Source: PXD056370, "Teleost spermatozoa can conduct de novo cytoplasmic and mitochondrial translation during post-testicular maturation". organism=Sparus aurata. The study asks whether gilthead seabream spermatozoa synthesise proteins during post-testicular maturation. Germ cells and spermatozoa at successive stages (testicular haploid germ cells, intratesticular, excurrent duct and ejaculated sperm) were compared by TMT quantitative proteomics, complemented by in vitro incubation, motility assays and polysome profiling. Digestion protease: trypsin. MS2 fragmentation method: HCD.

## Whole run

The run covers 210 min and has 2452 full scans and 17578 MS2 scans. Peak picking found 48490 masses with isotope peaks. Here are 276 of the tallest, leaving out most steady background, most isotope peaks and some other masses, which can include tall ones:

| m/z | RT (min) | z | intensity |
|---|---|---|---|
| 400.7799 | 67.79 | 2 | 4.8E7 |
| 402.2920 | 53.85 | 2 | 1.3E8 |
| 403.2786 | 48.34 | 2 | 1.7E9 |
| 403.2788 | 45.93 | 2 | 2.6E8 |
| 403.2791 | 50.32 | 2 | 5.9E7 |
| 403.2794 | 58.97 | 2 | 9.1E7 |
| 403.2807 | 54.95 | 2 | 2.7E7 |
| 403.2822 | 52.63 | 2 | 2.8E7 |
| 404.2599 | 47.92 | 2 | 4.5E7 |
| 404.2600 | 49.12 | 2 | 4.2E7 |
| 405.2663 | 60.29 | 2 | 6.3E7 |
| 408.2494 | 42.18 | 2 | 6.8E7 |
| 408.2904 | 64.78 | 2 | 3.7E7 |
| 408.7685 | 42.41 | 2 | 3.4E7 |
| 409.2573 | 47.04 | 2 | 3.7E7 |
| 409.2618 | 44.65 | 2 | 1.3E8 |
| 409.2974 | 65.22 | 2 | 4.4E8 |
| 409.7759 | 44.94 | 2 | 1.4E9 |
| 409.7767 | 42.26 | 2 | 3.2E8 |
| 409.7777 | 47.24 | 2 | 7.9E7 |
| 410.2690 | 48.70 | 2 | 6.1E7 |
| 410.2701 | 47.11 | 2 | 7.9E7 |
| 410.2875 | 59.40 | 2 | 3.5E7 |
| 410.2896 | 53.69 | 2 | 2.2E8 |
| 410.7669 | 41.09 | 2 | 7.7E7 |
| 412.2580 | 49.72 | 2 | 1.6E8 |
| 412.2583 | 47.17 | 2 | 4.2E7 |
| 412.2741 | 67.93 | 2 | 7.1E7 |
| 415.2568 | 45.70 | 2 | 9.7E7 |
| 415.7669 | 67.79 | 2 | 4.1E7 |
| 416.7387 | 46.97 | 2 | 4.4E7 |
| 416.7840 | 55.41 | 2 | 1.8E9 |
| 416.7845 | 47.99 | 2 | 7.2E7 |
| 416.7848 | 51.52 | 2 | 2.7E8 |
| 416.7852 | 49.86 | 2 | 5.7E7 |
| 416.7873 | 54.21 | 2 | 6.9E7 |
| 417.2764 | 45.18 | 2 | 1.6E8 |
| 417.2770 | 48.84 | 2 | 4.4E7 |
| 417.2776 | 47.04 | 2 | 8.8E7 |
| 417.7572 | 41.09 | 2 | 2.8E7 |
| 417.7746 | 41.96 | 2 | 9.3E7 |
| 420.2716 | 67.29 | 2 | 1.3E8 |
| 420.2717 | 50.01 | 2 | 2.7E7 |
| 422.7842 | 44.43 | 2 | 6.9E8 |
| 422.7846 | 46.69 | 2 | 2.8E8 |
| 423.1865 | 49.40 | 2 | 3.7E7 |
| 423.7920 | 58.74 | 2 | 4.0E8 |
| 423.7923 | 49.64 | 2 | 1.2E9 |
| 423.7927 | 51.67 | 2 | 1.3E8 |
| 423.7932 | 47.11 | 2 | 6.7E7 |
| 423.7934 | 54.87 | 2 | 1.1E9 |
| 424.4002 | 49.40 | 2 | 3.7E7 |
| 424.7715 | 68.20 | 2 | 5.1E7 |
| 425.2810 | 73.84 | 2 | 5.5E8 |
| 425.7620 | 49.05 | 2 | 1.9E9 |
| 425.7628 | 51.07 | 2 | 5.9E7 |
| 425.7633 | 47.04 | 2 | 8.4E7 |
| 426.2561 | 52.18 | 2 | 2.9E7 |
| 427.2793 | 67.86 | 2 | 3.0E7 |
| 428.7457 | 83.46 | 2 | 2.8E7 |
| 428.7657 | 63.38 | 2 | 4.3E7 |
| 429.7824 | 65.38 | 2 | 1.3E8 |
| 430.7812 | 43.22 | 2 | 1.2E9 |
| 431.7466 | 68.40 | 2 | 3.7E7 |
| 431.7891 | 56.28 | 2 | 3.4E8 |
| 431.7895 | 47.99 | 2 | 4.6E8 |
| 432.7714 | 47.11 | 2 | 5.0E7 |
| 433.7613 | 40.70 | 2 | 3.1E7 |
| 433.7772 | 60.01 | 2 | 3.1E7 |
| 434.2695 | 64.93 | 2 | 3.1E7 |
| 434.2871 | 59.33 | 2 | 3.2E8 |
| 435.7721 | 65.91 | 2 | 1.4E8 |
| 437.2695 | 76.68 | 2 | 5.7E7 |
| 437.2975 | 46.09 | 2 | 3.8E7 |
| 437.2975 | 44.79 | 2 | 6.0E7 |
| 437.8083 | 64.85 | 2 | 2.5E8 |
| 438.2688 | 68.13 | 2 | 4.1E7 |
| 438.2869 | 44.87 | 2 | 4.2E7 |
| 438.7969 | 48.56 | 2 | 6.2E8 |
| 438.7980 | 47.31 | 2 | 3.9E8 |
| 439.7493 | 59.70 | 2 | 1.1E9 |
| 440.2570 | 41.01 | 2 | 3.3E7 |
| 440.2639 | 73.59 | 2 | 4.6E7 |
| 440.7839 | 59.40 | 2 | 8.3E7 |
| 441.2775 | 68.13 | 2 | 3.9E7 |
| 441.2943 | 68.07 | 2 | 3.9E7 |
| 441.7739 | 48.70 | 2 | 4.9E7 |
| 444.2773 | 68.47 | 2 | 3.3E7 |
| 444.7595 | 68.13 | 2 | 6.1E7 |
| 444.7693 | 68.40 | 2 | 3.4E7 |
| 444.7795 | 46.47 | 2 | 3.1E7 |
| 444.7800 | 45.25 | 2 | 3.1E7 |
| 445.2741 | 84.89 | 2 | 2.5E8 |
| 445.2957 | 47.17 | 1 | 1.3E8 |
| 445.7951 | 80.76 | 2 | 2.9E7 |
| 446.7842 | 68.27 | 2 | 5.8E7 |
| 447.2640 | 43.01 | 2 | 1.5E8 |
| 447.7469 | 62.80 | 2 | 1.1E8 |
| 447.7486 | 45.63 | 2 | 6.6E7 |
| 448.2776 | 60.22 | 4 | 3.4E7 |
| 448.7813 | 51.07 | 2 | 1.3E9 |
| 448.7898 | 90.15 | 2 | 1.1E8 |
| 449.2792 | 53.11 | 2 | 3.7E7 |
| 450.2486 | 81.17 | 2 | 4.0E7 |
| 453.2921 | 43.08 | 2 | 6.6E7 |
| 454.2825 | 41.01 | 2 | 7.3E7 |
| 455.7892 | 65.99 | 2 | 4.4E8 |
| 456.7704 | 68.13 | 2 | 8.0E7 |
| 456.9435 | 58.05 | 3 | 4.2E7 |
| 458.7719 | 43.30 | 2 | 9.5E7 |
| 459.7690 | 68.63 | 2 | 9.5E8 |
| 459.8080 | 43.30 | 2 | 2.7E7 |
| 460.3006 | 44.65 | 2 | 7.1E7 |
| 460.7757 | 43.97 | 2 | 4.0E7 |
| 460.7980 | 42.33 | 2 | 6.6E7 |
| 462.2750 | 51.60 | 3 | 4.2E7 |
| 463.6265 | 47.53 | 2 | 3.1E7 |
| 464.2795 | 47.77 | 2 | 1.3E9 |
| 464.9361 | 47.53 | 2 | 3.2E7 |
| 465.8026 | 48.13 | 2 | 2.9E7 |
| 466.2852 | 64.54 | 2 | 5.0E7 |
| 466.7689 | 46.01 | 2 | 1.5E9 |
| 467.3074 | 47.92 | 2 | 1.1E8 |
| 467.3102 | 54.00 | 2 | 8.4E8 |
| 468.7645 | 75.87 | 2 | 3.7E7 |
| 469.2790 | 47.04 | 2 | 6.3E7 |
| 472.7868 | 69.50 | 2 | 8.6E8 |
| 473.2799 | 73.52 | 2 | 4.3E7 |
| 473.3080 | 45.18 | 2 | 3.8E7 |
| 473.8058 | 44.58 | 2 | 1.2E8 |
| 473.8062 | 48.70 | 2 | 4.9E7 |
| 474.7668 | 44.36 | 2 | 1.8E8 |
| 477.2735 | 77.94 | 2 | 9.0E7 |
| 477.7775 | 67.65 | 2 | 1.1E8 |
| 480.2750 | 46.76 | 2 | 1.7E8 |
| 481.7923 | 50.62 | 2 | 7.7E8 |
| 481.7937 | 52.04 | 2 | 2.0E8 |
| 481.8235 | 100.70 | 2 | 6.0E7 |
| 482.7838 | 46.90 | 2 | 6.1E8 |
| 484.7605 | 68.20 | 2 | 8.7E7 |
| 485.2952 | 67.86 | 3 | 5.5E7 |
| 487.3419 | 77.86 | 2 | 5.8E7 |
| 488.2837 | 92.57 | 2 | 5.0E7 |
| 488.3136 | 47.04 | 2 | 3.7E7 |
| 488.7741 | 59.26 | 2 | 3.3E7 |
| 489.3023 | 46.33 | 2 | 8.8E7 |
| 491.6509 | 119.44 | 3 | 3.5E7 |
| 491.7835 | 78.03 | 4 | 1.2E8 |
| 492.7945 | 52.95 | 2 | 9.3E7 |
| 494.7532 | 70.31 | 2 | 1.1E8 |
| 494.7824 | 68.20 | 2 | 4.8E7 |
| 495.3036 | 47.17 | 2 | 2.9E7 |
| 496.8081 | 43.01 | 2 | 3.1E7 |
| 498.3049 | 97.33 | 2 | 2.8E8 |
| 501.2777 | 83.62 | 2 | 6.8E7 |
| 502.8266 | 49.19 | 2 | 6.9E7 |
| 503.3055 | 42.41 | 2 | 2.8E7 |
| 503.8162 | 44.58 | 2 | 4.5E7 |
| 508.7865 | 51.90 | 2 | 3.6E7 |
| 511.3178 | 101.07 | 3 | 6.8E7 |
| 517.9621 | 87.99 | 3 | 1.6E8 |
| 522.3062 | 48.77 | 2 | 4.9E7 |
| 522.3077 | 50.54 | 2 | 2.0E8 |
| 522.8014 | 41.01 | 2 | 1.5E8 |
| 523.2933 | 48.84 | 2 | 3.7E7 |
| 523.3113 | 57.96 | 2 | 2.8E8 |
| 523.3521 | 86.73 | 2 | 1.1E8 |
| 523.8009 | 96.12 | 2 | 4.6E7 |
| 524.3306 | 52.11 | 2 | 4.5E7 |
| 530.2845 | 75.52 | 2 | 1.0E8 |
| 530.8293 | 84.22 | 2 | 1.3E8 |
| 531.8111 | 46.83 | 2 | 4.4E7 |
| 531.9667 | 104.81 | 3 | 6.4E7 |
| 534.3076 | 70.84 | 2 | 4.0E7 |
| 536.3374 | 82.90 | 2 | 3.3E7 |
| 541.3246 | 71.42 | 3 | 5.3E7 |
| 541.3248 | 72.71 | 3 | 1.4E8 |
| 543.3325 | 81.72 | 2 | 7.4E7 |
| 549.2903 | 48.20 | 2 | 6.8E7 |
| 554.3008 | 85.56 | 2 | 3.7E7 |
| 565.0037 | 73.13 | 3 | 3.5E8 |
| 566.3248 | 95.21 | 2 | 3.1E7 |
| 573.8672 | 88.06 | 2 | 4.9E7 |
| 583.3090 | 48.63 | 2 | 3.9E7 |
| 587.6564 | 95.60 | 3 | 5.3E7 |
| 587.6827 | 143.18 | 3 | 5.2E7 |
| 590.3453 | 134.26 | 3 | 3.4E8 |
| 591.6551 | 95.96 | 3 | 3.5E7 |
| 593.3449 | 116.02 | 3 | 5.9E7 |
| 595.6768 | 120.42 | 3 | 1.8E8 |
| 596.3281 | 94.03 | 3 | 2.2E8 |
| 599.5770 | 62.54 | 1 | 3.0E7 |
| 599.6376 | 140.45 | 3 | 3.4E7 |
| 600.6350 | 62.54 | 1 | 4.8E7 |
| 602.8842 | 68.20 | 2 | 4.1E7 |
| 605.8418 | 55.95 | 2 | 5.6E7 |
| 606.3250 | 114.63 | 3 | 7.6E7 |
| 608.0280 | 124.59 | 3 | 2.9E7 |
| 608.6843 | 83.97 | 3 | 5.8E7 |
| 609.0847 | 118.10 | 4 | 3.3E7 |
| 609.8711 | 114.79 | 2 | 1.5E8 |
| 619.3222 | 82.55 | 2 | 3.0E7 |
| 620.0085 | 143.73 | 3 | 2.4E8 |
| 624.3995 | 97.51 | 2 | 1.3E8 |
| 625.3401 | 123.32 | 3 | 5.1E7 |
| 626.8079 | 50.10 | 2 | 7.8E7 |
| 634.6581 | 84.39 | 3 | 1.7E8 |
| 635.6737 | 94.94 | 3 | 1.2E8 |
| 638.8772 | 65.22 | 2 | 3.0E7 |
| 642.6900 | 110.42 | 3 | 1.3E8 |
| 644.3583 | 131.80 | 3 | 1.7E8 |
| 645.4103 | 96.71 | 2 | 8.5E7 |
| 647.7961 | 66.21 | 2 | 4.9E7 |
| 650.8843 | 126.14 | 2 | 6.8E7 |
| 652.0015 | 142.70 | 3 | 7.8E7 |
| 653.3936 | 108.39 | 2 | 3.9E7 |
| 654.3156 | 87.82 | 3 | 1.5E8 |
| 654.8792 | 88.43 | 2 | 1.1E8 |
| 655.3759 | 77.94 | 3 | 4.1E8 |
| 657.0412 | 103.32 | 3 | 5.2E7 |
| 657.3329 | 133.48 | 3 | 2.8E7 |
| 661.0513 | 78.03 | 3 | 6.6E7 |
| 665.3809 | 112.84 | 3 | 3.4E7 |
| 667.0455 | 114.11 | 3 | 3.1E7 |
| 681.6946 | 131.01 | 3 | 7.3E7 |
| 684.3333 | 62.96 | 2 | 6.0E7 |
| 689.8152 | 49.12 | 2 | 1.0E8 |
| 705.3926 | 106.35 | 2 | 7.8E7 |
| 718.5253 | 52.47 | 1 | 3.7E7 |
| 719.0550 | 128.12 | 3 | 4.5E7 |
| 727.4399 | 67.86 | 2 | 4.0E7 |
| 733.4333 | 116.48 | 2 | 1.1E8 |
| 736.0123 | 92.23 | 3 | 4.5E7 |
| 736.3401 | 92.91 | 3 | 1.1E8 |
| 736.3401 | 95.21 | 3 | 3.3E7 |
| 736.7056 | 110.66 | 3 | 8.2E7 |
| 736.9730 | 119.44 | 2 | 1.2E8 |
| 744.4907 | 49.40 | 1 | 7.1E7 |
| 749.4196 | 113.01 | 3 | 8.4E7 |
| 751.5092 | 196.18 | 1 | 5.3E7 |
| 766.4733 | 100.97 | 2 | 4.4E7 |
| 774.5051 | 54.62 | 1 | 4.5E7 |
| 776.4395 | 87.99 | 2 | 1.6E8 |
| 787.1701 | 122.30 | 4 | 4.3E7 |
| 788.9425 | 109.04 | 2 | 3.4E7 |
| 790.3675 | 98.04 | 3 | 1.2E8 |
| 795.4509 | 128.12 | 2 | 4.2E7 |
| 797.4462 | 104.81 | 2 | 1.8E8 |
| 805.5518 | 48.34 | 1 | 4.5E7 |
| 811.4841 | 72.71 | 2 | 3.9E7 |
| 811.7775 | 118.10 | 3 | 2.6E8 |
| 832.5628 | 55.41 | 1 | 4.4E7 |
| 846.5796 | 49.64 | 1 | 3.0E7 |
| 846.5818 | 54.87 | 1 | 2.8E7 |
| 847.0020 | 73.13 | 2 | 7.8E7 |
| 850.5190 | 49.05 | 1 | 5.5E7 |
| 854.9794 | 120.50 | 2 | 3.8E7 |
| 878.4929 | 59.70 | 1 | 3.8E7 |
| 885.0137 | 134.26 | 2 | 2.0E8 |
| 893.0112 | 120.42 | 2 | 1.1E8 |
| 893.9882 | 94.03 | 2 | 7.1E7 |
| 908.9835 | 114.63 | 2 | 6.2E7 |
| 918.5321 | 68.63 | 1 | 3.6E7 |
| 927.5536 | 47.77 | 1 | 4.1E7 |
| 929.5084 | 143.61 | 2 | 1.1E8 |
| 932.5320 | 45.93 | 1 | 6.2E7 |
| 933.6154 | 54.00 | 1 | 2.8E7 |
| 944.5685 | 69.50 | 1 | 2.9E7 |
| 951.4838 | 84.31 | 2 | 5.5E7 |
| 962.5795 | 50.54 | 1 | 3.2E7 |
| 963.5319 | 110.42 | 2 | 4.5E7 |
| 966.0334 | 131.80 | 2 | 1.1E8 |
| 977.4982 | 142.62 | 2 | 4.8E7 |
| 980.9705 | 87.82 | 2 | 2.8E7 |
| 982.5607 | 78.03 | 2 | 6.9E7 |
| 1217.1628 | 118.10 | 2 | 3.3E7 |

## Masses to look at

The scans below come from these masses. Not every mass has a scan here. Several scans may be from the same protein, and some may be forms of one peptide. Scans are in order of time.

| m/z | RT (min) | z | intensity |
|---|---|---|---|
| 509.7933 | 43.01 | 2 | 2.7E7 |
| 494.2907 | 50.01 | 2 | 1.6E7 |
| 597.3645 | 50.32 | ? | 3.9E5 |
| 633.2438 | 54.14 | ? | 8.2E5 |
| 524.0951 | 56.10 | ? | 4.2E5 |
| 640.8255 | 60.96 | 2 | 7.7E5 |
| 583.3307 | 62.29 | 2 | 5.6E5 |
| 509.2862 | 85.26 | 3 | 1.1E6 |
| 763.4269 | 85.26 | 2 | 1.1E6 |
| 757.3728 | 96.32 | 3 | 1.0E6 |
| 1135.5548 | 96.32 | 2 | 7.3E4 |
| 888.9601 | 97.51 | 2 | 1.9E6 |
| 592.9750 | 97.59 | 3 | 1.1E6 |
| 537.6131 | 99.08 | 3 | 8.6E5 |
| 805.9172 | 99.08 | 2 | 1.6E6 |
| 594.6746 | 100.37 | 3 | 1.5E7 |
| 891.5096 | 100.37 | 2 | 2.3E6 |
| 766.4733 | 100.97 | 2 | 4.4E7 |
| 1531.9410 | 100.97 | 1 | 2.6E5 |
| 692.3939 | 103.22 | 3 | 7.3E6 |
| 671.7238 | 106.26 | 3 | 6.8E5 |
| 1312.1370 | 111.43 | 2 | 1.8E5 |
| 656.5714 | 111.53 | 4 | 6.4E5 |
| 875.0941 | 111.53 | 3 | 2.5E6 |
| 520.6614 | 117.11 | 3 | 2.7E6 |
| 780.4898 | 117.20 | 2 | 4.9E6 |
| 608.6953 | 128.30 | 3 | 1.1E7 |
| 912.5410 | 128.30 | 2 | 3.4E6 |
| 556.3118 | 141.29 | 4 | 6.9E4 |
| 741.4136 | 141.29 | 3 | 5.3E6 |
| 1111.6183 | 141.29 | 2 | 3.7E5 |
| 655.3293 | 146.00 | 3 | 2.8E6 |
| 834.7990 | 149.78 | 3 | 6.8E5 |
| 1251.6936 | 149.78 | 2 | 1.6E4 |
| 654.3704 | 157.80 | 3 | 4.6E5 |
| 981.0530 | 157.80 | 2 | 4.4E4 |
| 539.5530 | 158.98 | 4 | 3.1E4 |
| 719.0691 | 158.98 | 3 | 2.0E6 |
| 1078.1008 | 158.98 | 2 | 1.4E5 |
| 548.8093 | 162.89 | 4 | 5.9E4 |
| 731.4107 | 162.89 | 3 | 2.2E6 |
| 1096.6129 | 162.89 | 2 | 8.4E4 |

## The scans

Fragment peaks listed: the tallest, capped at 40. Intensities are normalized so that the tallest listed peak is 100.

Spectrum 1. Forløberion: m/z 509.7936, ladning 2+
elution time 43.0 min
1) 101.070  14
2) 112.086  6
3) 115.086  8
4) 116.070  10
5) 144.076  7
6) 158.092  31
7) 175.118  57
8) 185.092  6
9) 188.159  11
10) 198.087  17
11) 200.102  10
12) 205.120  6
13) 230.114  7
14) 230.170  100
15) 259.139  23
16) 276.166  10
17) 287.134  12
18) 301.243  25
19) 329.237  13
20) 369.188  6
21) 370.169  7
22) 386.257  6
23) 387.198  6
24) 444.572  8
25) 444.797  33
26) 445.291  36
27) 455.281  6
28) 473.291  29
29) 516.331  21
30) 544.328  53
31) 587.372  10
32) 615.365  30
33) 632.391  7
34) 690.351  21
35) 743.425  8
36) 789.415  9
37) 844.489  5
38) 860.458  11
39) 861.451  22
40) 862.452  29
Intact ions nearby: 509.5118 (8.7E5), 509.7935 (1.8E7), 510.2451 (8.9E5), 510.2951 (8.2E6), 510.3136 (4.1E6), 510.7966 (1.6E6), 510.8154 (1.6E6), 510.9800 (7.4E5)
Candidates:
#1 [+229.1629]-VGSAAQTR, probability 0.95
Source protein: ATP synthase subunit alpha (ATP5F1A, A0A671TPX6)
Peaks accounted for: 101.070 immonium Q, 112.086 immonium R-NH3, 158.092 y1-NH3, 175.118 y1, 200.102 internal AQ, 230.114 internal QT, 230.170 intact tag, 259.139 y2-NH3, 276.166 y2, 287.134 internal GSAA, 301.243 a1, 329.237 b1, 386.257 b2, 387.198 y3-NH3, 445.291 a3, 455.281 b3-H2O, 473.291 b3, 516.331 a4, 544.328 b4, 587.372 a5, 615.365 b5, 690.351 y7, 743.425 b6

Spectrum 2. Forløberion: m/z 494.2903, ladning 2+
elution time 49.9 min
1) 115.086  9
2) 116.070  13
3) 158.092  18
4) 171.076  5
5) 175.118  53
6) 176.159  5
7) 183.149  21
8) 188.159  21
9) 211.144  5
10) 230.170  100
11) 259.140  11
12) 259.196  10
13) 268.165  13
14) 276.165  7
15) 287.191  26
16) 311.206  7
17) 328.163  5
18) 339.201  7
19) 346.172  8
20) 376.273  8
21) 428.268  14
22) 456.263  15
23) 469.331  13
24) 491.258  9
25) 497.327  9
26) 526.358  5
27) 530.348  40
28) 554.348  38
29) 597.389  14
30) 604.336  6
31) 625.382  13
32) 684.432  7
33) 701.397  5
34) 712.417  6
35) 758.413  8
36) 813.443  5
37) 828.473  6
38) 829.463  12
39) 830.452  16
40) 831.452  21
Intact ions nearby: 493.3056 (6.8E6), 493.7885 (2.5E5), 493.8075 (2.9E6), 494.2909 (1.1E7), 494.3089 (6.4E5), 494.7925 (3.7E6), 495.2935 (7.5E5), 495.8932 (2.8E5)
Candidates:
#1 [+229.1629]-GPLGASTR, probability 0.99
Source protein: ATP synthase subunit alpha (ATP5F1A, A0A671TPX6)
Peaks accounted for: 158.092 y1-NH3, 175.118 y1, 230.170 intact tag, 259.140 y2-NH3, 259.196 a1, 268.165 internal PLG, 276.165 y2, 287.191 b1, 339.201 internal PLGA, 346.172 y3-NH3, 469.331 a3, 491.258 y5, 497.327 b3, 526.358 a4, 554.348 b4, 597.389 a5, 604.336 y6, 625.382 b5, 701.397 y7, 712.417 b6

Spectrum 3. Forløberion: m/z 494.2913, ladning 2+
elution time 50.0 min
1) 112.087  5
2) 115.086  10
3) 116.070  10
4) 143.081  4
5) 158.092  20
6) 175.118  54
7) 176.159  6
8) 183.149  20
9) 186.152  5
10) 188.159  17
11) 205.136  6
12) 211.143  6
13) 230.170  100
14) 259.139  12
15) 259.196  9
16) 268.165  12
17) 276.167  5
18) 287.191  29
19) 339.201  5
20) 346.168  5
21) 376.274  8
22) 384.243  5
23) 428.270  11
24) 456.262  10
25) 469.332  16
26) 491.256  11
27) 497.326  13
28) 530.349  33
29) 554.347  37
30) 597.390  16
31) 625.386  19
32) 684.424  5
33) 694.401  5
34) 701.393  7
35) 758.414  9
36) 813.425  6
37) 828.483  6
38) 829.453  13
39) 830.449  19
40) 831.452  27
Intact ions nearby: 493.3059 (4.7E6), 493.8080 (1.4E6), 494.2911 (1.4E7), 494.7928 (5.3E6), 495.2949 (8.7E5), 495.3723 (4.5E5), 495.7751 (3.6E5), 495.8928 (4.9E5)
The same precursor as scan 2 and at about the same time. The peaks in common include that scan's b1, b3, b4, b5, y1, y2, y5 and y7.
Candidates:
#1 [+229.1629]-GPLGASTR, probability 0.99
Source protein: ATP synthase subunit alpha (ATP5F1A, A0A671TPX6)
Peaks accounted for: 112.087 immonium R-NH3, 158.092 y1-NH3, 175.118 y1, 183.149 internal PL-CO, 211.143 internal PL, 230.170 intact tag, 259.139 y2-NH3, 259.196 a1, 268.165 internal PLG, 276.167 y2, 287.191 b1, 339.201 internal PLGA, 346.168 y3-NH3, 384.243 b2, 469.332 a3, 491.256 y5, 497.326 b3, 554.347 b4, 597.390 a5, 625.386 b5, 694.401 b6-H2O, 701.393 y7

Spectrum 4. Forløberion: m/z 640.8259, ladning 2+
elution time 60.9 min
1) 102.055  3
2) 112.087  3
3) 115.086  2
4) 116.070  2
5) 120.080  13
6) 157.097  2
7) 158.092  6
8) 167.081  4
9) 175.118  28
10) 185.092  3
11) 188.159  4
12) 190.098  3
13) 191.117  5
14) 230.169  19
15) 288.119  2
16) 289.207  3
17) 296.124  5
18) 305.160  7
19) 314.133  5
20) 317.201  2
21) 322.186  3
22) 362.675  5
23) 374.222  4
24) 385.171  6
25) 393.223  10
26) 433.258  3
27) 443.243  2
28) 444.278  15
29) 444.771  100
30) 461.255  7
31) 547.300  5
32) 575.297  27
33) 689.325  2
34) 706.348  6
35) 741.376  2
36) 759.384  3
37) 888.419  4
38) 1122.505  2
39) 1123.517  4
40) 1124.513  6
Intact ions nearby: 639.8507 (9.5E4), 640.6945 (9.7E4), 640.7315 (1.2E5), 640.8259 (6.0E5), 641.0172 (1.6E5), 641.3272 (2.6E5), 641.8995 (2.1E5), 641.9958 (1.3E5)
Candidates:
#1 [+229.1629]-SGSNPSEAFR, probability 0.99
Source protein: Ubiquitin carboxyl-terminal hydrolase (USP5, A0A671YHY2)
Peaks accounted for: 102.055 immonium E, 112.087 immonium R-NH3, 120.080 immonium F, 158.092 y1-NH3, 175.118 y1, 230.169 intact tag, 288.119 internal SEA, 289.207 a1, 296.124 internal PSE-H2O, 314.133 internal PSE, 317.201 b1, 322.186 y2, 374.222 b2, 385.171 internal PSEA, 393.223 y3, 433.258 a3, 443.243 b3-H2O, 461.255 b3, 547.300 a4, 575.297 b4, 689.325 y6-NH3, 706.348 y6, 741.376 b6-H2O, 759.384 b6, 888.419 b7

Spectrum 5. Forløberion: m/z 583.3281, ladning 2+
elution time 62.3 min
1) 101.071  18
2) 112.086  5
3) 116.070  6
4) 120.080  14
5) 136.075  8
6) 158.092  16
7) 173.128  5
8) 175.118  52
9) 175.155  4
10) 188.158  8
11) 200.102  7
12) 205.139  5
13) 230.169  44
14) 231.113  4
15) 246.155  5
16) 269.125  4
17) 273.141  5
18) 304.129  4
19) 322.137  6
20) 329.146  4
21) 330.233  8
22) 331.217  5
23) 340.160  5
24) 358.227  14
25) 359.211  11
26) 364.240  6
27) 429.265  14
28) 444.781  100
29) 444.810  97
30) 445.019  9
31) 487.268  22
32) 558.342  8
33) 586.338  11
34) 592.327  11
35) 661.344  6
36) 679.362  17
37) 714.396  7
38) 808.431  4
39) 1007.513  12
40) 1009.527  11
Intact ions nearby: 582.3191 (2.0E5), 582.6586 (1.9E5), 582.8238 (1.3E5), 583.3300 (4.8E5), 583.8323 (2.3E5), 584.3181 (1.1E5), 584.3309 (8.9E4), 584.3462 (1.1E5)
Candidates:
#1 [+229.1629]-QAYSLQAR, probability 0.90
Source protein: Outer dynein arm docking complex subunit 1 (odad1, A0A671W6X0)
Peaks accounted for: 101.071 immonium Q, 112.086 immonium R-NH3, 136.075 immonium Y, 158.092 y1-NH3, 175.118 y1, 230.169 intact tag, 246.155 y2, 304.129 internal AYS-H2O, 322.137 internal AYS, 330.233 a1, 358.227 b1, 429.265 b2, 592.327 b3, 661.344 b4-H2O, 679.362 b4, 808.431 y7

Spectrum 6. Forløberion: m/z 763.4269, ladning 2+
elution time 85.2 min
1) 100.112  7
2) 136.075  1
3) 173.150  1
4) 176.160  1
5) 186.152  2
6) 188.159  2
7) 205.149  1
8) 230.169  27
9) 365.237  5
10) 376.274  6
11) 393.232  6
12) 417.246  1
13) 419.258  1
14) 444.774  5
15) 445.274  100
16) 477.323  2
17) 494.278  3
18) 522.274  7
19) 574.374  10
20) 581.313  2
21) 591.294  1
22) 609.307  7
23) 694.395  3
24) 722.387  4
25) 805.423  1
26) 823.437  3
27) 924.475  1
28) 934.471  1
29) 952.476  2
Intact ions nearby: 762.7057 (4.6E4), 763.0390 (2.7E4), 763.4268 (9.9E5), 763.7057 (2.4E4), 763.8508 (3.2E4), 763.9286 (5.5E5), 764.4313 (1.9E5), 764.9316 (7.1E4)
Candidates:
#1 [+229.1629]-YESLTEPTK[+229.1629], probability 0.99
Source protein: Heat shock protein 90, alpha (cytosolic), class B member 1 (HSP90AB1, A0A671UEE4)
Peaks accounted for: 136.075 immonium Y, 230.169 intact tag, 365.237 a1, 376.274 y1, 393.232 b1, 477.323 y2, 494.278 a2, 522.274 b2, 574.374 y3, 581.313 a3, 591.294 b3-H2O, 609.307 b3, 694.395 a4, 722.387 b4, 805.423 b5-H2O, 823.437 b5, 924.475 a6, 934.471 b6-H2O, 952.476 b6

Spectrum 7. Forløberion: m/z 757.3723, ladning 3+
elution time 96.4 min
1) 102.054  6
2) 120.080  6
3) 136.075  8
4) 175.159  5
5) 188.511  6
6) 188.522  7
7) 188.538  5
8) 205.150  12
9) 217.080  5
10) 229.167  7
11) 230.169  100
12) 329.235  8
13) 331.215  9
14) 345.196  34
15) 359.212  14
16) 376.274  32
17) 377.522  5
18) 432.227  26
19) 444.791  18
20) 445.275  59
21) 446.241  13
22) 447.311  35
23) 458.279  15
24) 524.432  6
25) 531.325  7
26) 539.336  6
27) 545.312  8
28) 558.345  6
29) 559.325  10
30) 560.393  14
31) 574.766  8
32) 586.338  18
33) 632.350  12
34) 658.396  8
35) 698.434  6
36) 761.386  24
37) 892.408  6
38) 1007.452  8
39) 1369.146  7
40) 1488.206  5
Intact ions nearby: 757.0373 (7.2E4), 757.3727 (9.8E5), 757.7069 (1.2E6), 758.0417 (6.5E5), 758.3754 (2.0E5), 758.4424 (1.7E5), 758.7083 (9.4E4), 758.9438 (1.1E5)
Candidates:
#1 [+229.1629]-SDISEMDTDGTEAEIAK[+229.1629], probability 0.98
Source protein: Outer dynein arm docking complex subunit 1 (odad1, A0A671W6X0)
Peaks accounted for: 102.054 immonium E, 230.169 intact tag, 376.274 y1, 432.227 b2, 447.311 y2, 545.312 b3, 560.393 y3, 761.386 b5, 1007.452 b7

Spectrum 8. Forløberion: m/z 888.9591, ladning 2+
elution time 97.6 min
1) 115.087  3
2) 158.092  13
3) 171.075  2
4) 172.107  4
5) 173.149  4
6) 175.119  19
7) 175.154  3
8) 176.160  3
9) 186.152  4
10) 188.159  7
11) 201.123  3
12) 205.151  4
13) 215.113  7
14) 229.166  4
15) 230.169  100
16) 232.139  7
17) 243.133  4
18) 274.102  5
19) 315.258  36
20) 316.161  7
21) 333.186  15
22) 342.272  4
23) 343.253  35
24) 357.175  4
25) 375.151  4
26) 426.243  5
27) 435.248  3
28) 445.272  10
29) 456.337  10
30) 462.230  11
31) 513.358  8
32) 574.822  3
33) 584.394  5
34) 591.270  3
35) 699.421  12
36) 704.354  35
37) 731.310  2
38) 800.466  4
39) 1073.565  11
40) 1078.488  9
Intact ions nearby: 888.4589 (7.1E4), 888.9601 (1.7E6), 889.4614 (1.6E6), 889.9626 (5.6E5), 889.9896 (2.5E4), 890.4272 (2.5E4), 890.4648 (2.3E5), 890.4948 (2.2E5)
Candidates:
#1 [+229.1629]-ILGADTSADLEETGR, probability 0.99
Source protein: ATP synthase subunit alpha (ATP5F1A, A0A671TPX6)
Peaks accounted for: 158.092 y1-NH3, 175.119 y1, 215.113 y2-NH3, 230.169 intact tag, 232.139 y2, 243.133 internal LE, 274.102 internal SAD, 315.258 a1, 316.161 y3-NH3, 333.186 y3, 343.253 b1, 357.175 internal LGAD, 375.151 internal ADTS, 456.337 b2, 462.230 y4, 513.358 b3, 584.394 b4, 591.270 y5, 699.421 b5, 704.354 y6, 800.466 b6, 1073.565 b9, 1078.488 y10

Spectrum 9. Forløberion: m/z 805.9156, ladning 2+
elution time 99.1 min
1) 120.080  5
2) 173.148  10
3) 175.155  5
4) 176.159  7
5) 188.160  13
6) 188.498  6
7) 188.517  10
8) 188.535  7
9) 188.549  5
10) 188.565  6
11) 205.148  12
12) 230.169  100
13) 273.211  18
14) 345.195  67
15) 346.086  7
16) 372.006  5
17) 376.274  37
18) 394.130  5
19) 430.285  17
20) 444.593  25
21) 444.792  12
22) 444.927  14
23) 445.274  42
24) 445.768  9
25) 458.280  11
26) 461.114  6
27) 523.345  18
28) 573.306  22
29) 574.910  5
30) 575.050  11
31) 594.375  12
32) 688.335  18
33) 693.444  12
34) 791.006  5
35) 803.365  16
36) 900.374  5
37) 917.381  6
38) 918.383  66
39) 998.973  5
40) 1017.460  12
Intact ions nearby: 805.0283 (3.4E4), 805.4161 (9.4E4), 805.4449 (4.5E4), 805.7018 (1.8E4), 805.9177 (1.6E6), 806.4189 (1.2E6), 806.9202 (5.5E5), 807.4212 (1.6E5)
Candidates:
#1 [+229.1629]-DLDDDDVAFK[+229.1629], probability 0.99
Source protein: Translation machinery associated 7 homolog (tma7, A0A671UFT7)
Peaks accounted for: 120.080 immonium F, 230.169 intact tag, 345.195 b1, 346.086 internal DDD, 376.274 y1, 430.285 a2, 458.280 b2, 461.114 internal DDDD, 523.345 y2, 573.306 b3, 594.375 y3, 688.335 b4, 693.444 y4, 803.365 b5, 900.374 b6-H2O, 918.383 b6, 1017.460 b7

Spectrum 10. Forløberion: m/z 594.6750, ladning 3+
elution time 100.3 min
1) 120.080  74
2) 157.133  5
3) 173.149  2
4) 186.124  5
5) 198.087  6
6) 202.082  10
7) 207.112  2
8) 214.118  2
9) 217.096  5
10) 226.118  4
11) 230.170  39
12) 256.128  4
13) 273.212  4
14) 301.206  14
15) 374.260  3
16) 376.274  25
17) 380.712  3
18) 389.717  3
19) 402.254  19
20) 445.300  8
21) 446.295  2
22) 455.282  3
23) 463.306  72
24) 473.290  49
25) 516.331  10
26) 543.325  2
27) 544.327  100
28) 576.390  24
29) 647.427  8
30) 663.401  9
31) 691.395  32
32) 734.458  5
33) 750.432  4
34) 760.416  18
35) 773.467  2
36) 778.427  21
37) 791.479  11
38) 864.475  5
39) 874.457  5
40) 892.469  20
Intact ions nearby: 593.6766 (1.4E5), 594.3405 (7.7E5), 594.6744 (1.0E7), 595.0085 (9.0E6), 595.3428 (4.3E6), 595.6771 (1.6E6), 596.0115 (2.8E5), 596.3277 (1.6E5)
Candidates:
#1 [+229.1629]-ATAAFSNVGSAISK[+229.1629], probability 0.99
Source protein: Tumor protein D52 (tpd52, A0A671U4S1)
Peaks accounted for: 120.080 immonium F, 186.124 internal NV-CO, 202.082 internal SN, 214.118 internal NV, 230.170 intact tag, 273.212 a1, 301.206 b1, 374.260 a2, 376.274 y1, 402.254 b2, 445.300 a3, 455.282 b3-H2O, 463.306 y2, 473.290 b3, 516.331 a4, 544.327 b4, 576.390 y3, 647.427 y4, 663.401 a5, 691.395 b5, 734.458 y5, 750.432 a6, 760.416 b6-H2O, 773.467 y6-H2O, 778.427 b6, 791.479 y6, 864.475 a7, 874.457 b7-H2O, 892.469 b7

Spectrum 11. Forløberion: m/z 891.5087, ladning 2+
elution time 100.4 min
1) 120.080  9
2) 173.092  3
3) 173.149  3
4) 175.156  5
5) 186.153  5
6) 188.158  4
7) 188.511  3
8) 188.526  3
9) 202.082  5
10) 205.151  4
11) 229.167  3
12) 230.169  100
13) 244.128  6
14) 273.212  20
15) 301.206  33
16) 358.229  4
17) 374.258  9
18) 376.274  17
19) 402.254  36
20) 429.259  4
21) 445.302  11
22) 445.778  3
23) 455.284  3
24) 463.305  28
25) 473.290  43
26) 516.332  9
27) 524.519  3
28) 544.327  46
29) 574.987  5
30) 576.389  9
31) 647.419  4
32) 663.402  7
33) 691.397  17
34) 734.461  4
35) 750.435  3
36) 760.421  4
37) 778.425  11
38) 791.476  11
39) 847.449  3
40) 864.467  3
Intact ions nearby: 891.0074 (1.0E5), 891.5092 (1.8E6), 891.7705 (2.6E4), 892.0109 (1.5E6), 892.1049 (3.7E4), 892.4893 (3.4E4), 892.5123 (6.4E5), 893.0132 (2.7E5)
Same neutral mass as scan 10, at another charge and at about the same time. The peaks in common include scan 10's b4, b5, b6, y1, y2, y3, y5 and y6.
Candidates:
#1 [+229.1629]-ATAAFSNVGSAISK[+229.1629], probability 0.99
Source protein: Tumor protein D52 (tpd52, A0A671U4S1)
Peaks accounted for: 120.080 immonium F, 173.092 internal TA, 202.082 internal SN, 230.169 intact tag, 244.128 internal TAA, 273.212 a1, 301.206 b1, 374.258 a2, 376.274 y1, 402.254 b2, 445.302 y2-H2O, 445.778 y7^2, 455.284 b3-H2O, 463.305 y2, 473.290 b3, 516.332 a4, 544.327 b4, 576.389 y3, 663.402 a5, 691.397 b5, 734.461 y5, 750.435 a6, 760.421 b6-H2O, 778.425 b6, 791.476 y6

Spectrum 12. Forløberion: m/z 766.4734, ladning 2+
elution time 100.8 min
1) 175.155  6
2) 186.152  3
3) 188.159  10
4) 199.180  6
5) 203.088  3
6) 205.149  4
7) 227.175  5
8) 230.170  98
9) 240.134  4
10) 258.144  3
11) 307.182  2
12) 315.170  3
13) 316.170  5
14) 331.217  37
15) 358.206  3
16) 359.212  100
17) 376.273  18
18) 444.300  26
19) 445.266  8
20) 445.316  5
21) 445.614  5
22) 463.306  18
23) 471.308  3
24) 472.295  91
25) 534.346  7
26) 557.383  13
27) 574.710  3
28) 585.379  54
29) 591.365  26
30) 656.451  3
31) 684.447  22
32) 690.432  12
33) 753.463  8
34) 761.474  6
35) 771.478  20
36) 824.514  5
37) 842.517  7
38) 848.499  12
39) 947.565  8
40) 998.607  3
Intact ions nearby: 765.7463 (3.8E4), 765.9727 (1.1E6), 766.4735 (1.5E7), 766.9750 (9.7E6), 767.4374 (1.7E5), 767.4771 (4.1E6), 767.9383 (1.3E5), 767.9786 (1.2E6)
Candidates:
#1 [+229.1629]-ELIVSAVGASK[+229.1629], probability 0.99
Source protein: H15 domain-containing protein (LOC115593594, A0A671TSE9)
Peaks accounted for: 199.180 internal LI-CO, 227.175 internal LI, 230.170 intact tag, 240.134 internal VSA-H2O, 258.144 internal VSA, 315.170 internal SAVG, 331.217 a1, 359.212 b1, 376.273 y1, 444.300 a2, 463.306 y2, 472.295 b2, 534.346 y3, 557.383 a3, 585.379 b3, 591.365 y4, 656.451 a4, 684.447 b4, 690.432 y5, 753.463 b5-H2O, 761.474 y6, 771.478 b5, 842.517 b6, 848.499 y7, 947.565 y8, 998.607 b8

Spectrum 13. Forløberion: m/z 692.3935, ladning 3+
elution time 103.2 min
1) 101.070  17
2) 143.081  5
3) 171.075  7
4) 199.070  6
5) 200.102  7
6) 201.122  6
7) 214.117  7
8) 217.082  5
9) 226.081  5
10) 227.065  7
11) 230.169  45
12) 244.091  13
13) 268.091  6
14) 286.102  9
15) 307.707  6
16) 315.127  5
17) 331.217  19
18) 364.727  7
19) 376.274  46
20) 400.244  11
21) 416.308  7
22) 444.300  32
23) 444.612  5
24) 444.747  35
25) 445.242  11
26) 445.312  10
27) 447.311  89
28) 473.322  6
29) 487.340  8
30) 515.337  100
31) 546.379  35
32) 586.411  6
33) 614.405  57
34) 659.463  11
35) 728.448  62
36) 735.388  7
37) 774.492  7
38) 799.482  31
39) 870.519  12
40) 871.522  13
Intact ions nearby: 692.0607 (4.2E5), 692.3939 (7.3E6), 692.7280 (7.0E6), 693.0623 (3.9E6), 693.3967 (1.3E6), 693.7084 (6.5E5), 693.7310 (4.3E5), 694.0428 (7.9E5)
Candidates:
#1 [+229.1629]-TLAVNAAQDSTDLVAK[+229.1629], probability 0.99
Source protein: T-complex protein 1 subunit alpha (TCP1, A0A671UZ95)
Peaks accounted for: 101.070 immonium Q, 143.081 internal AA, 199.070 internal TD-H2O, 200.102 internal AQ, 214.117 internal VN, 217.082 internal TD, 230.169 intact tag, 244.091 internal QD, 315.127 internal AQD, 331.217 b1, 376.274 y1, 416.308 a2, 444.300 b2, 447.311 y2, 487.340 a3, 515.337 b3, 546.379 y3, 586.411 a4, 614.405 b4, 659.463 y4, 728.448 b5, 774.492 y5, 799.482 b6, 870.519 b7, 871.522 b7 M+1

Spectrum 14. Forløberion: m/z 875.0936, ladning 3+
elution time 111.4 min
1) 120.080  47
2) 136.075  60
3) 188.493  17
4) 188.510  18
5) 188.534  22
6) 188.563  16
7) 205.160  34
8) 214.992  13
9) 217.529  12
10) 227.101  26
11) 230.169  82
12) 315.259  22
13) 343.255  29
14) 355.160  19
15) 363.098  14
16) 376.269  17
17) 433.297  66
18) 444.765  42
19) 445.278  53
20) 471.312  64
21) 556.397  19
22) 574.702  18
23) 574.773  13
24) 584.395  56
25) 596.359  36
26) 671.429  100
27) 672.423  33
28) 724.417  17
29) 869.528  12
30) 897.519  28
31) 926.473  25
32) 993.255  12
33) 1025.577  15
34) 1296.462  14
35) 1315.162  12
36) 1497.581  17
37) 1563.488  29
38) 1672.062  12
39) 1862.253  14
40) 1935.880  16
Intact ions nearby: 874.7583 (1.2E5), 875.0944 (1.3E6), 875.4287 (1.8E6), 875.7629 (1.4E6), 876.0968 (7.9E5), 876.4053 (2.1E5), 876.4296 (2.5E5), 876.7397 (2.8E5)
Candidates:
#1 [+229.1629]-LQLSPEQC[+57.0215]SDFYSDQYGK[+229.1629], probability 0.99
Source protein: Nucleoside diphosphate kinase B (NME5, A0A671VIB8)
Peaks accounted for: 120.080 immonium F, 136.075 immonium Y, 227.101 internal PE, 230.169 intact tag, 315.259 a1, 343.255 b1, 355.160 internal PEQ, 363.098 internal C[+57.0215]SD, 376.269 y1, 433.297 y2, 471.312 b2, 556.397 a3, 584.395 b3, 596.359 y3, 671.429 b4, 672.423 b4 M+1, 724.417 y4, 869.528 a6, 897.519 b6, 926.473 y6, 1025.577 b7

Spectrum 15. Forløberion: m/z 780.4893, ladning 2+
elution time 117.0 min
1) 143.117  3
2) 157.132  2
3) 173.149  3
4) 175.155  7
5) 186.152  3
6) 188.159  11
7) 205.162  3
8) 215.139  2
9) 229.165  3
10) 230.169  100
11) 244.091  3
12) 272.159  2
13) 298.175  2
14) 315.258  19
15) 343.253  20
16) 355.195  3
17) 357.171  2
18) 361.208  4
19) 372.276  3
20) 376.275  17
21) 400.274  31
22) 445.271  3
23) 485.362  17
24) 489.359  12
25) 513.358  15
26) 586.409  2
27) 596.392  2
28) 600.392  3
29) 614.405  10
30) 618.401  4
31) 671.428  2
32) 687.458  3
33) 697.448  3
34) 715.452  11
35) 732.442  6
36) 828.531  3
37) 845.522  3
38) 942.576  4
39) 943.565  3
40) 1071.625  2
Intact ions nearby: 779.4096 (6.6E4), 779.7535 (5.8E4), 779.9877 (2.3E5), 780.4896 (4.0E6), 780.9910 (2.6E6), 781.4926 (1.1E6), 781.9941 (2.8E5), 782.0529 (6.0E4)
Candidates:
#1 [+229.1629]-LGITTLNELK[+229.1629], probability 0.99
Source protein: Tumor protein D52 (tpd52, A0A671U4S1)
Peaks accounted for: 215.139 internal IT, 230.169 intact tag, 244.091 internal NE, 272.159 internal GIT, 315.258 a1, 343.253 b1, 357.171 internal LNE, 372.276 a2, 376.275 y1, 400.274 b2, 485.362 a3, 489.359 y2, 513.358 b3, 586.409 a4, 596.392 b4-H2O, 600.392 y3-H2O, 614.405 b4, 618.401 y3, 687.458 a5, 697.448 b5-H2O, 715.452 b5, 732.442 y4, 828.531 b6, 845.522 y5, 942.576 b7, 943.565 b7 M+1, 1071.625 b8

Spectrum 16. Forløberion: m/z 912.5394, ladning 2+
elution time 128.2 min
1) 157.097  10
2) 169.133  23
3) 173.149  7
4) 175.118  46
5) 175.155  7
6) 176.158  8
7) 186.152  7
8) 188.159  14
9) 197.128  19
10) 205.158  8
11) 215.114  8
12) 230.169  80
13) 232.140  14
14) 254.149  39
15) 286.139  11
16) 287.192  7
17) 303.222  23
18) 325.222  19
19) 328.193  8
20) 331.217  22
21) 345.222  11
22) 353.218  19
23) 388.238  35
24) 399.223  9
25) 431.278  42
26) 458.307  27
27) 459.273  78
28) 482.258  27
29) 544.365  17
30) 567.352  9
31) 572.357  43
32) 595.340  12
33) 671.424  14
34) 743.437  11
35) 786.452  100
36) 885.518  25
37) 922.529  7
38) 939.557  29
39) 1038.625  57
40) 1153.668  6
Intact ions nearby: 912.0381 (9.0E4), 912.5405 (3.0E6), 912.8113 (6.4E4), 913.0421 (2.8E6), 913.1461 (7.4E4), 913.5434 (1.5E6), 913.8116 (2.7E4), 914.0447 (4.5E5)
Candidates:
#1 [+229.1629]-TGAIVDVPVGVELLGR, probability 0.99
Source protein: a variant or close relative of ATP synthase subunit alpha (ATP5F1A, A0A671TPX6)
Peaks accounted for: 157.097 internal VG, 169.133 internal VP-CO, 175.118 y1, 197.128 internal VP, 215.114 y2-NH3, 230.169 intact tag, 232.140 y2, 254.149 internal PVG, 286.139 internal GVE, 303.222 a1, 328.193 y3-NH3, 331.217 b1, 345.222 y3, 353.218 internal VPVG, 388.238 b2, 399.223 internal AIVD, 431.278 a3, 458.307 y4, 459.273 b3, 482.258 internal PVGVE, 544.365 a4, 572.357 b4, 595.340 internal PVGVEL, 671.424 b5, 743.437 y7, 786.452 b6, 885.518 b7, 922.529 y9-NH3, 939.557 y9, 1038.625 y10

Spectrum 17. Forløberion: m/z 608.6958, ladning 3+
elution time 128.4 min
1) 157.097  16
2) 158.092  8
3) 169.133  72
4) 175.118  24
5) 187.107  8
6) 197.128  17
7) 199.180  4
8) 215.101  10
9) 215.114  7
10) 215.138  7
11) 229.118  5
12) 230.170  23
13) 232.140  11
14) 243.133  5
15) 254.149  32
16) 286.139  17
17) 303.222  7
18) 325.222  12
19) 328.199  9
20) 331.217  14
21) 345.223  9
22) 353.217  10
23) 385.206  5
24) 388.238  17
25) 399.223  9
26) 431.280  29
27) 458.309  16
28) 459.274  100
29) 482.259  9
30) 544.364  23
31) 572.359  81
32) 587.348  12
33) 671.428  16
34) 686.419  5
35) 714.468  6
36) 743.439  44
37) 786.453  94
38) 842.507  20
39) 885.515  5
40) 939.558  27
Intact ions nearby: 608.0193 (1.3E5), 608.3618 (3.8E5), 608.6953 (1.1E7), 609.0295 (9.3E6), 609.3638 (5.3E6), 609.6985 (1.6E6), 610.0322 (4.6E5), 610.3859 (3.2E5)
The same neutral mass as scan 16, in a different charge state and at about the same time. The peaks in common include that scan's b6, b7, y1, y2, y3, y4, y7 and y9.
Candidates:
#1 [+229.1629]-TGAIVDVPVGVELLGR, probability 0.99
Source protein: a variant or close relative of ATP synthase subunit alpha (ATP5F1A, A0A671TPX6)
Peaks accounted for: 157.097 internal VG, 158.092 y1-NH3, 169.133 internal VP-CO, 175.118 y1, 187.107 internal VD-CO, 197.128 internal VP, 215.101 internal VD, 215.114 y2-NH3, 215.138 internal EL-CO, 229.118 internal VE, 230.170 intact tag, 232.140 y2, 243.133 internal EL, 254.149 internal PVG, 286.139 internal GVE, 303.222 a1, 328.199 y3-NH3, 331.217 b1, 345.223 y3, 353.217 internal VPVG, 385.206 internal VGVE, 388.238 b2, 399.223 internal AIVD, 431.280 a3, 458.309 y4, 459.274 b3, 482.259 internal PVGVE, 544.364 a4, 572.359 b4, 587.348 y5, 671.428 b5, 686.419 y6, 743.439 y7, 786.453 b6, 842.507 y8, 885.515 b7, 939.558 y9

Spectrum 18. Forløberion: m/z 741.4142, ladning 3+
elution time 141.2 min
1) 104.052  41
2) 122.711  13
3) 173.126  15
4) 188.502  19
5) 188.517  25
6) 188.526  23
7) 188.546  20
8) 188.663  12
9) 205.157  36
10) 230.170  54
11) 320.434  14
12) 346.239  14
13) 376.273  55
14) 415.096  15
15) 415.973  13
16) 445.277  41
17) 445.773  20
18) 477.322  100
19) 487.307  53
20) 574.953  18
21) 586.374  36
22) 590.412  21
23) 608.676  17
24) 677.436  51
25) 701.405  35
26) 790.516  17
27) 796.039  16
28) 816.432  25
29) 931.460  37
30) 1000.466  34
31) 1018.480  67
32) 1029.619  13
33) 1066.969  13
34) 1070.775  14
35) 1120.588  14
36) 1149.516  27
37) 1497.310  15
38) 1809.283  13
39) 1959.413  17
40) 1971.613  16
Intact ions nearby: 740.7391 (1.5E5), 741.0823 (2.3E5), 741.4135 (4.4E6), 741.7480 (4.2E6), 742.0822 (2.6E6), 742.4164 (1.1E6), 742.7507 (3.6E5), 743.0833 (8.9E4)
Candidates:
#1 [+229.1629]-GSLVDDDSMIGILSITK[+229.1629], probability 0.99
Source protein: Dynein axonemal heavy chain 8 (DNAH8, A0A671YVZ2)
Peaks accounted for: 104.052 immonium M, 230.170 intact tag, 346.239 a2, 376.273 y1, 477.322 y2, 487.307 b3, 586.374 b4, 590.412 y3, 677.436 y4, 701.405 b5, 790.516 y5, 816.432 b6, 931.460 b7, 1000.466 b8-H2O, 1018.480 b8, 1149.516 b9

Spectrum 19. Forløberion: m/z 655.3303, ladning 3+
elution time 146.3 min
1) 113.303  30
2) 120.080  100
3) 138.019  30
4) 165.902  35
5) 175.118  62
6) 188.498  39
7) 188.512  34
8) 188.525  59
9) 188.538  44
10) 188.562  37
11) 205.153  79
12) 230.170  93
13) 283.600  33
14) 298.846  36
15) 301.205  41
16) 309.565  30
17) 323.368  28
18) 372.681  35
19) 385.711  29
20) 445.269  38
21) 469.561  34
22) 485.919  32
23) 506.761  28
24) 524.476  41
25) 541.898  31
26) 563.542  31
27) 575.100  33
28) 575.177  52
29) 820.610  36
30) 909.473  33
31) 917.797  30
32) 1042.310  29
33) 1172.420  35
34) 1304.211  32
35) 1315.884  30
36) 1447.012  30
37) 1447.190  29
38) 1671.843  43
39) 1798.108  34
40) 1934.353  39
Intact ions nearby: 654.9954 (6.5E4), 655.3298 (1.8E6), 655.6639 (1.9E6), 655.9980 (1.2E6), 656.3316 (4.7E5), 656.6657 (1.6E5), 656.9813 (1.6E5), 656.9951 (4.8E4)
Candidates: unidentified

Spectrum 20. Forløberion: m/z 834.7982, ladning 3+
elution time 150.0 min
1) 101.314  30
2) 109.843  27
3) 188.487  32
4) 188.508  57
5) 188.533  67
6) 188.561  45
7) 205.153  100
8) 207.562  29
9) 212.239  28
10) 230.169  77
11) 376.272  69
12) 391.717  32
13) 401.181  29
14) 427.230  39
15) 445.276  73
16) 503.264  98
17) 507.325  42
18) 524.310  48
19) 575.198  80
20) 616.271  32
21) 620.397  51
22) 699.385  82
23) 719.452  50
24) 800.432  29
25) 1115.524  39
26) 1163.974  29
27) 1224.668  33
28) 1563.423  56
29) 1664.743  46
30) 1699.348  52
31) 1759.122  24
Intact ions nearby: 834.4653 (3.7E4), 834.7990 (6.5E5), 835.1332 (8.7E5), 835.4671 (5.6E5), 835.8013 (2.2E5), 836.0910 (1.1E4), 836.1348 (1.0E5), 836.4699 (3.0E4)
Candidates:
#1 [+229.1629]-SGEPVTAEDLGVSGALAVLMK[+229.1629], probability 0.90
Source protein: Monofunctional C1-tetrahydrofolate synthase, mitochondrial (MTHFD1L, A0A671WI27)
Peaks accounted for: 230.169 intact tag, 376.272 y1, 503.264 b3, 620.397 y3, 699.385 b5, 719.452 y4, 800.432 b6, 1115.524 b9

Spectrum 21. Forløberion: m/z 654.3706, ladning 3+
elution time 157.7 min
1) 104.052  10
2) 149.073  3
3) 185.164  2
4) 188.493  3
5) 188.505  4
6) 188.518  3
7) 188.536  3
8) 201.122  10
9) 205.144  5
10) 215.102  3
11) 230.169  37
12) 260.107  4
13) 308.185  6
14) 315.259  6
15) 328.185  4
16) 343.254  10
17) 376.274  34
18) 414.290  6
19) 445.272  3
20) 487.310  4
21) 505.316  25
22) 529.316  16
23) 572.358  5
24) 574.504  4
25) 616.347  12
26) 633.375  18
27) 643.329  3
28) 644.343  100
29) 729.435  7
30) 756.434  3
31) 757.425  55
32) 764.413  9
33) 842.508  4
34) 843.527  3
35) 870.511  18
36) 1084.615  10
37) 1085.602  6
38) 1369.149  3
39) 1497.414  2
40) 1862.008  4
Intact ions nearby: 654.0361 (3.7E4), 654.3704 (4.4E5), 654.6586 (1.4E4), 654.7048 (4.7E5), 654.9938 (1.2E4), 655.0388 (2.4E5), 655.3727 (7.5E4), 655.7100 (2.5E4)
Candidates:
#1 [+229.1629]-LADDLLVDIMQEK[+229.1629], probability 0.99
Source protein: Adenylate kinase 7a (LOC115574342, A0A671WCU4)
Peaks accounted for: 104.052 immonium M, 215.102 internal VD, 230.169 intact tag, 260.107 internal MQ, 308.185 y3-H2O^2, 315.259 a1, 328.185 internal LVD, 343.254 b1, 376.274 y1, 414.290 b2, 487.310 y2-H2O, 505.316 y2, 529.316 b3, 616.347 y3-NH3, 633.375 y3, 644.343 b4, 729.435 a5, 757.425 b5, 764.413 y4, 842.508 a6, 870.511 b6

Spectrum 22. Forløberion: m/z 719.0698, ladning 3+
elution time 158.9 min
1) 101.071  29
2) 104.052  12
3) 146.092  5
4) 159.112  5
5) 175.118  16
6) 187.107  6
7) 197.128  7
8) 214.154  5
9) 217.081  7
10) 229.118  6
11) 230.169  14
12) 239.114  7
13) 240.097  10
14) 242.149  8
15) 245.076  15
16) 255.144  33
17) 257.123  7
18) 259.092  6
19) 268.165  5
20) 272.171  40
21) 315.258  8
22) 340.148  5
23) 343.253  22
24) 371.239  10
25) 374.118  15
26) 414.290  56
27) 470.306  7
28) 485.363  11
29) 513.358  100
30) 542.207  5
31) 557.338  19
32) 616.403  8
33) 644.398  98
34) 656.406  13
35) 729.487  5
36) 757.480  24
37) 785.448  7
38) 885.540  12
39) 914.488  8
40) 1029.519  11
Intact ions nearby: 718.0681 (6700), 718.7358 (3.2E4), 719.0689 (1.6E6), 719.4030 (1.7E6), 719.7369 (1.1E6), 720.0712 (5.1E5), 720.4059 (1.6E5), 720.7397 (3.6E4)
Candidates:
#1 [+229.1629]-LAVMIQQIDEEVSVVPR, probability 0.99
Source protein: Radial spoke head protein 9 homolog (RSPH9, A0A671WX49)
Peaks accounted for: 101.071 immonium Q, 104.052 immonium M, 159.112 internal VS-CO, 175.118 y1, 187.107 internal VS, 197.128 internal VP, 214.154 internal IQ-CO, 217.081 internal DE-CO, 229.118 internal ID, 230.169 intact tag, 242.149 internal IQ, 245.076 internal DE, 255.144 y2-NH3, 257.123 internal QQ, 259.092 internal EE, 272.171 y2, 315.258 a1, 343.253 b1, 371.239 y3, 374.118 internal DEE, 414.290 b2, 470.306 y4, 485.363 a3, 513.358 b3, 557.338 y5, 616.403 a4, 644.398 b4, 656.406 y6, 729.487 a5, 757.480 b5, 785.448 y7, 885.540 b6, 914.488 y8, 1029.519 y9

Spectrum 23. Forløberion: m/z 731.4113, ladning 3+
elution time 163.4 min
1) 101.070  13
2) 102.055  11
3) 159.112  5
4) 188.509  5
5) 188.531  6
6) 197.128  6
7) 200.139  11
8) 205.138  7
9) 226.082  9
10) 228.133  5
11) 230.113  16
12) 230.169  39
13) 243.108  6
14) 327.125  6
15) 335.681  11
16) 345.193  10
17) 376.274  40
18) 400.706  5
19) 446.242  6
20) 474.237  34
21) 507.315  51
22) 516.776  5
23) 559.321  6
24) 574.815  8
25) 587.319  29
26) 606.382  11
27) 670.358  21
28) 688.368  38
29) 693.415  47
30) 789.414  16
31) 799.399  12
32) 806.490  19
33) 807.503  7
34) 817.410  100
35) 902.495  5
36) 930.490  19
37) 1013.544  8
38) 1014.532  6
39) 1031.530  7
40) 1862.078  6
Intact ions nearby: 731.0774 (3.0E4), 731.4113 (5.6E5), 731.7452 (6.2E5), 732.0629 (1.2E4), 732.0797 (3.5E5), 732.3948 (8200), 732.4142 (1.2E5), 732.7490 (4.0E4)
Candidates:
#1 [+229.1629]-DEITEITQNLISVMK[+229.1629], probability 0.99
Source protein: Dynein axonemal heavy chain 8 (DNAH8, A0A671YVZ2)
Peaks accounted for: 101.070 immonium Q, 102.055 immonium E, 200.139 internal NL-CO, 228.133 internal NL, 230.113 internal TQ, 230.169 intact tag, 243.108 internal QN, 345.193 b1, 376.274 y1, 446.242 a2, 474.237 b2, 507.315 y2, 559.321 a3, 587.319 b3, 606.382 y3, 670.358 b4-H2O, 688.368 b4, 693.415 y4, 789.414 a5, 799.399 b5-H2O, 806.490 y5, 807.503 y5 M+1, 817.410 b5, 902.495 a6, 930.490 b6, 1013.544 b7-H2O, 1014.532 b7-H2O M+1, 1031.530 b7

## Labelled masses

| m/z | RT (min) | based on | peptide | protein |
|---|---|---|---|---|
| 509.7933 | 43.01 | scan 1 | [+229.1629]-VGSAAQTR | ATP5F1A |
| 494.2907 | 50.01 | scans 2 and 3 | [+229.1629]-GPLGASTR | ATP5F1A |
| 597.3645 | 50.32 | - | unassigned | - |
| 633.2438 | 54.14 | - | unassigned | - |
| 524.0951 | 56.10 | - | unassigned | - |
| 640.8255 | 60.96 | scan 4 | [+229.1629]-SGSNPSEAFR | USP5 |
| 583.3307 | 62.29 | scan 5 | [+229.1629]-QAYSLQAR | odad1 |
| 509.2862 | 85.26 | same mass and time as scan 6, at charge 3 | [+229.1629]-YESLTEPTK[+229.1629] | HSP90AB1 |
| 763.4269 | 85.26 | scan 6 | [+229.1629]-YESLTEPTK[+229.1629] | HSP90AB1 |
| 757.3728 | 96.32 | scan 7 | [+229.1629]-SDISEMDTDGTEAEIAK[+229.1629] | odad1 |
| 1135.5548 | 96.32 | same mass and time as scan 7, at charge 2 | [+229.1629]-SDISEMDTDGTEAEIAK[+229.1629] | odad1 |
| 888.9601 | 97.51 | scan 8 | [+229.1629]-ILGADTSADLEETGR | ATP5F1A |
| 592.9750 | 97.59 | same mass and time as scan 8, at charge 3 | [+229.1629]-ILGADTSADLEETGR | ATP5F1A |
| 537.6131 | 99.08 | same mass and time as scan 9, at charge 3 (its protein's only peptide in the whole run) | [+229.1629]-DLDDDDVAFK[+229.1629] | tma7 (rests on one peptide) |
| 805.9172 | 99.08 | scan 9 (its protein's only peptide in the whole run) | [+229.1629]-DLDDDDVAFK[+229.1629] | tma7 (rests on one peptide) |
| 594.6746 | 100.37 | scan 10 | [+229.1629]-ATAAFSNVGSAISK[+229.1629] | tpd52 |
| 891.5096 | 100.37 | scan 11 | [+229.1629]-ATAAFSNVGSAISK[+229.1629] | tpd52 |
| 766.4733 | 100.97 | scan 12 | [+229.1629]-ELIVSAVGASK[+229.1629] | H15 domain-containing protein (A0A671TSE9) |
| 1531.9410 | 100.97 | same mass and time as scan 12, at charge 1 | [+229.1629]-ELIVSAVGASK[+229.1629] | H15 domain-containing protein (A0A671TSE9) |
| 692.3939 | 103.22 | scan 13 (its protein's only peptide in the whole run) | [+229.1629]-TLAVNAAQDSTDLVAK[+229.1629] | TCP1 (rests on one peptide) |
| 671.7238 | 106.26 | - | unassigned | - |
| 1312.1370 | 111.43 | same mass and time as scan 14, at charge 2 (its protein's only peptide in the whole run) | [+229.1629]-LQLSPEQC[+57.0215]SDFYSDQYGK[+229.1629] | NME5 (rests on one peptide) |
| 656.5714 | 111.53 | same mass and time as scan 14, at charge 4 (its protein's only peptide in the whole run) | [+229.1629]-LQLSPEQC[+57.0215]SDFYSDQYGK[+229.1629] | NME5 (rests on one peptide) |
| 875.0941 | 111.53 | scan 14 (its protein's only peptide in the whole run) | [+229.1629]-LQLSPEQC[+57.0215]SDFYSDQYGK[+229.1629] | NME5 (rests on one peptide) |
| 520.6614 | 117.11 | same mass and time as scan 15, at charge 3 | [+229.1629]-LGITTLNELK[+229.1629] | tpd52 |
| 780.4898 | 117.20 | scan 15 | [+229.1629]-LGITTLNELK[+229.1629] | tpd52 |
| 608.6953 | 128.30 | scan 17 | [+229.1629]-TGAIVDVPVGVELLGR | a variant or close relative of ATP5F1A |
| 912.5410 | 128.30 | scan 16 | [+229.1629]-TGAIVDVPVGVELLGR | a variant or close relative of ATP5F1A |
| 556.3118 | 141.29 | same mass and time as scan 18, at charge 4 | [+229.1629]-GSLVDDDSMIGILSITK[+229.1629] | DNAH8 |
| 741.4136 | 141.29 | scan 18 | [+229.1629]-GSLVDDDSMIGILSITK[+229.1629] | DNAH8 |
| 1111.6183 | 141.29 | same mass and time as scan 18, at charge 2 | [+229.1629]-GSLVDDDSMIGILSITK[+229.1629] | DNAH8 |
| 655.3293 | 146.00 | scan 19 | unassigned | - |
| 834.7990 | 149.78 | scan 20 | [+229.1629]-SGEPVTAEDLGVSGALAVLMK[+229.1629] | MTHFD1L |
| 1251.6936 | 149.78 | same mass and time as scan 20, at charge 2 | [+229.1629]-SGEPVTAEDLGVSGALAVLMK[+229.1629] | MTHFD1L |
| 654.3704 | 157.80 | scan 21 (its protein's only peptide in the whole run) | [+229.1629]-LADDLLVDIMQEK[+229.1629] | Adenylate kinase 7a (A0A671WCU4) (rests on one peptide) |
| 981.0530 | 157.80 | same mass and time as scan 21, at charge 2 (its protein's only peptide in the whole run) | [+229.1629]-LADDLLVDIMQEK[+229.1629] | Adenylate kinase 7a (A0A671WCU4) (rests on one peptide) |
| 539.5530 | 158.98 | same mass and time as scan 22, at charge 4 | [+229.1629]-LAVMIQQIDEEVSVVPR | RSPH9 |
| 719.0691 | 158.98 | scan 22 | [+229.1629]-LAVMIQQIDEEVSVVPR | RSPH9 |
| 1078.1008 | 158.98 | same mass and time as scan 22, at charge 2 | [+229.1629]-LAVMIQQIDEEVSVVPR | RSPH9 |
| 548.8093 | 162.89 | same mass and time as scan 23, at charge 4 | [+229.1629]-DEITEITQNLISVMK[+229.1629] | DNAH8 |
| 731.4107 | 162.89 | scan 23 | [+229.1629]-DEITEITQNLISVMK[+229.1629] | DNAH8 |
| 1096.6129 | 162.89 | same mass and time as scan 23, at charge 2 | [+229.1629]-DEITEITQNLISVMK[+229.1629] | DNAH8 |

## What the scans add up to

- Scans 1, 2, 3, 8, 16 and 17: 4 peptides of ATP synthase subunit alpha (ATP5F1A, A0A671TPX6) or of its close relatives.
- Scans 5 and 7: 2 peptides of Outer dynein arm docking complex subunit 1 (odad1, A0A671W6X0). These scans cover residues 12-28 and 41-48 of its 565 residues.
- Scans 10, 11 and 15: 2 peptides of Tumor protein D52 (tpd52, A0A671U4S1). These scans cover residues 111-120 and 150-163 of its 240 residues.
- Scans 18 and 23: 2 peptides of Dynein axonemal heavy chain 8 (DNAH8, A0A671YVZ2). These scans cover residues 2423-2437 and 3146-3162 of its 3997 residues.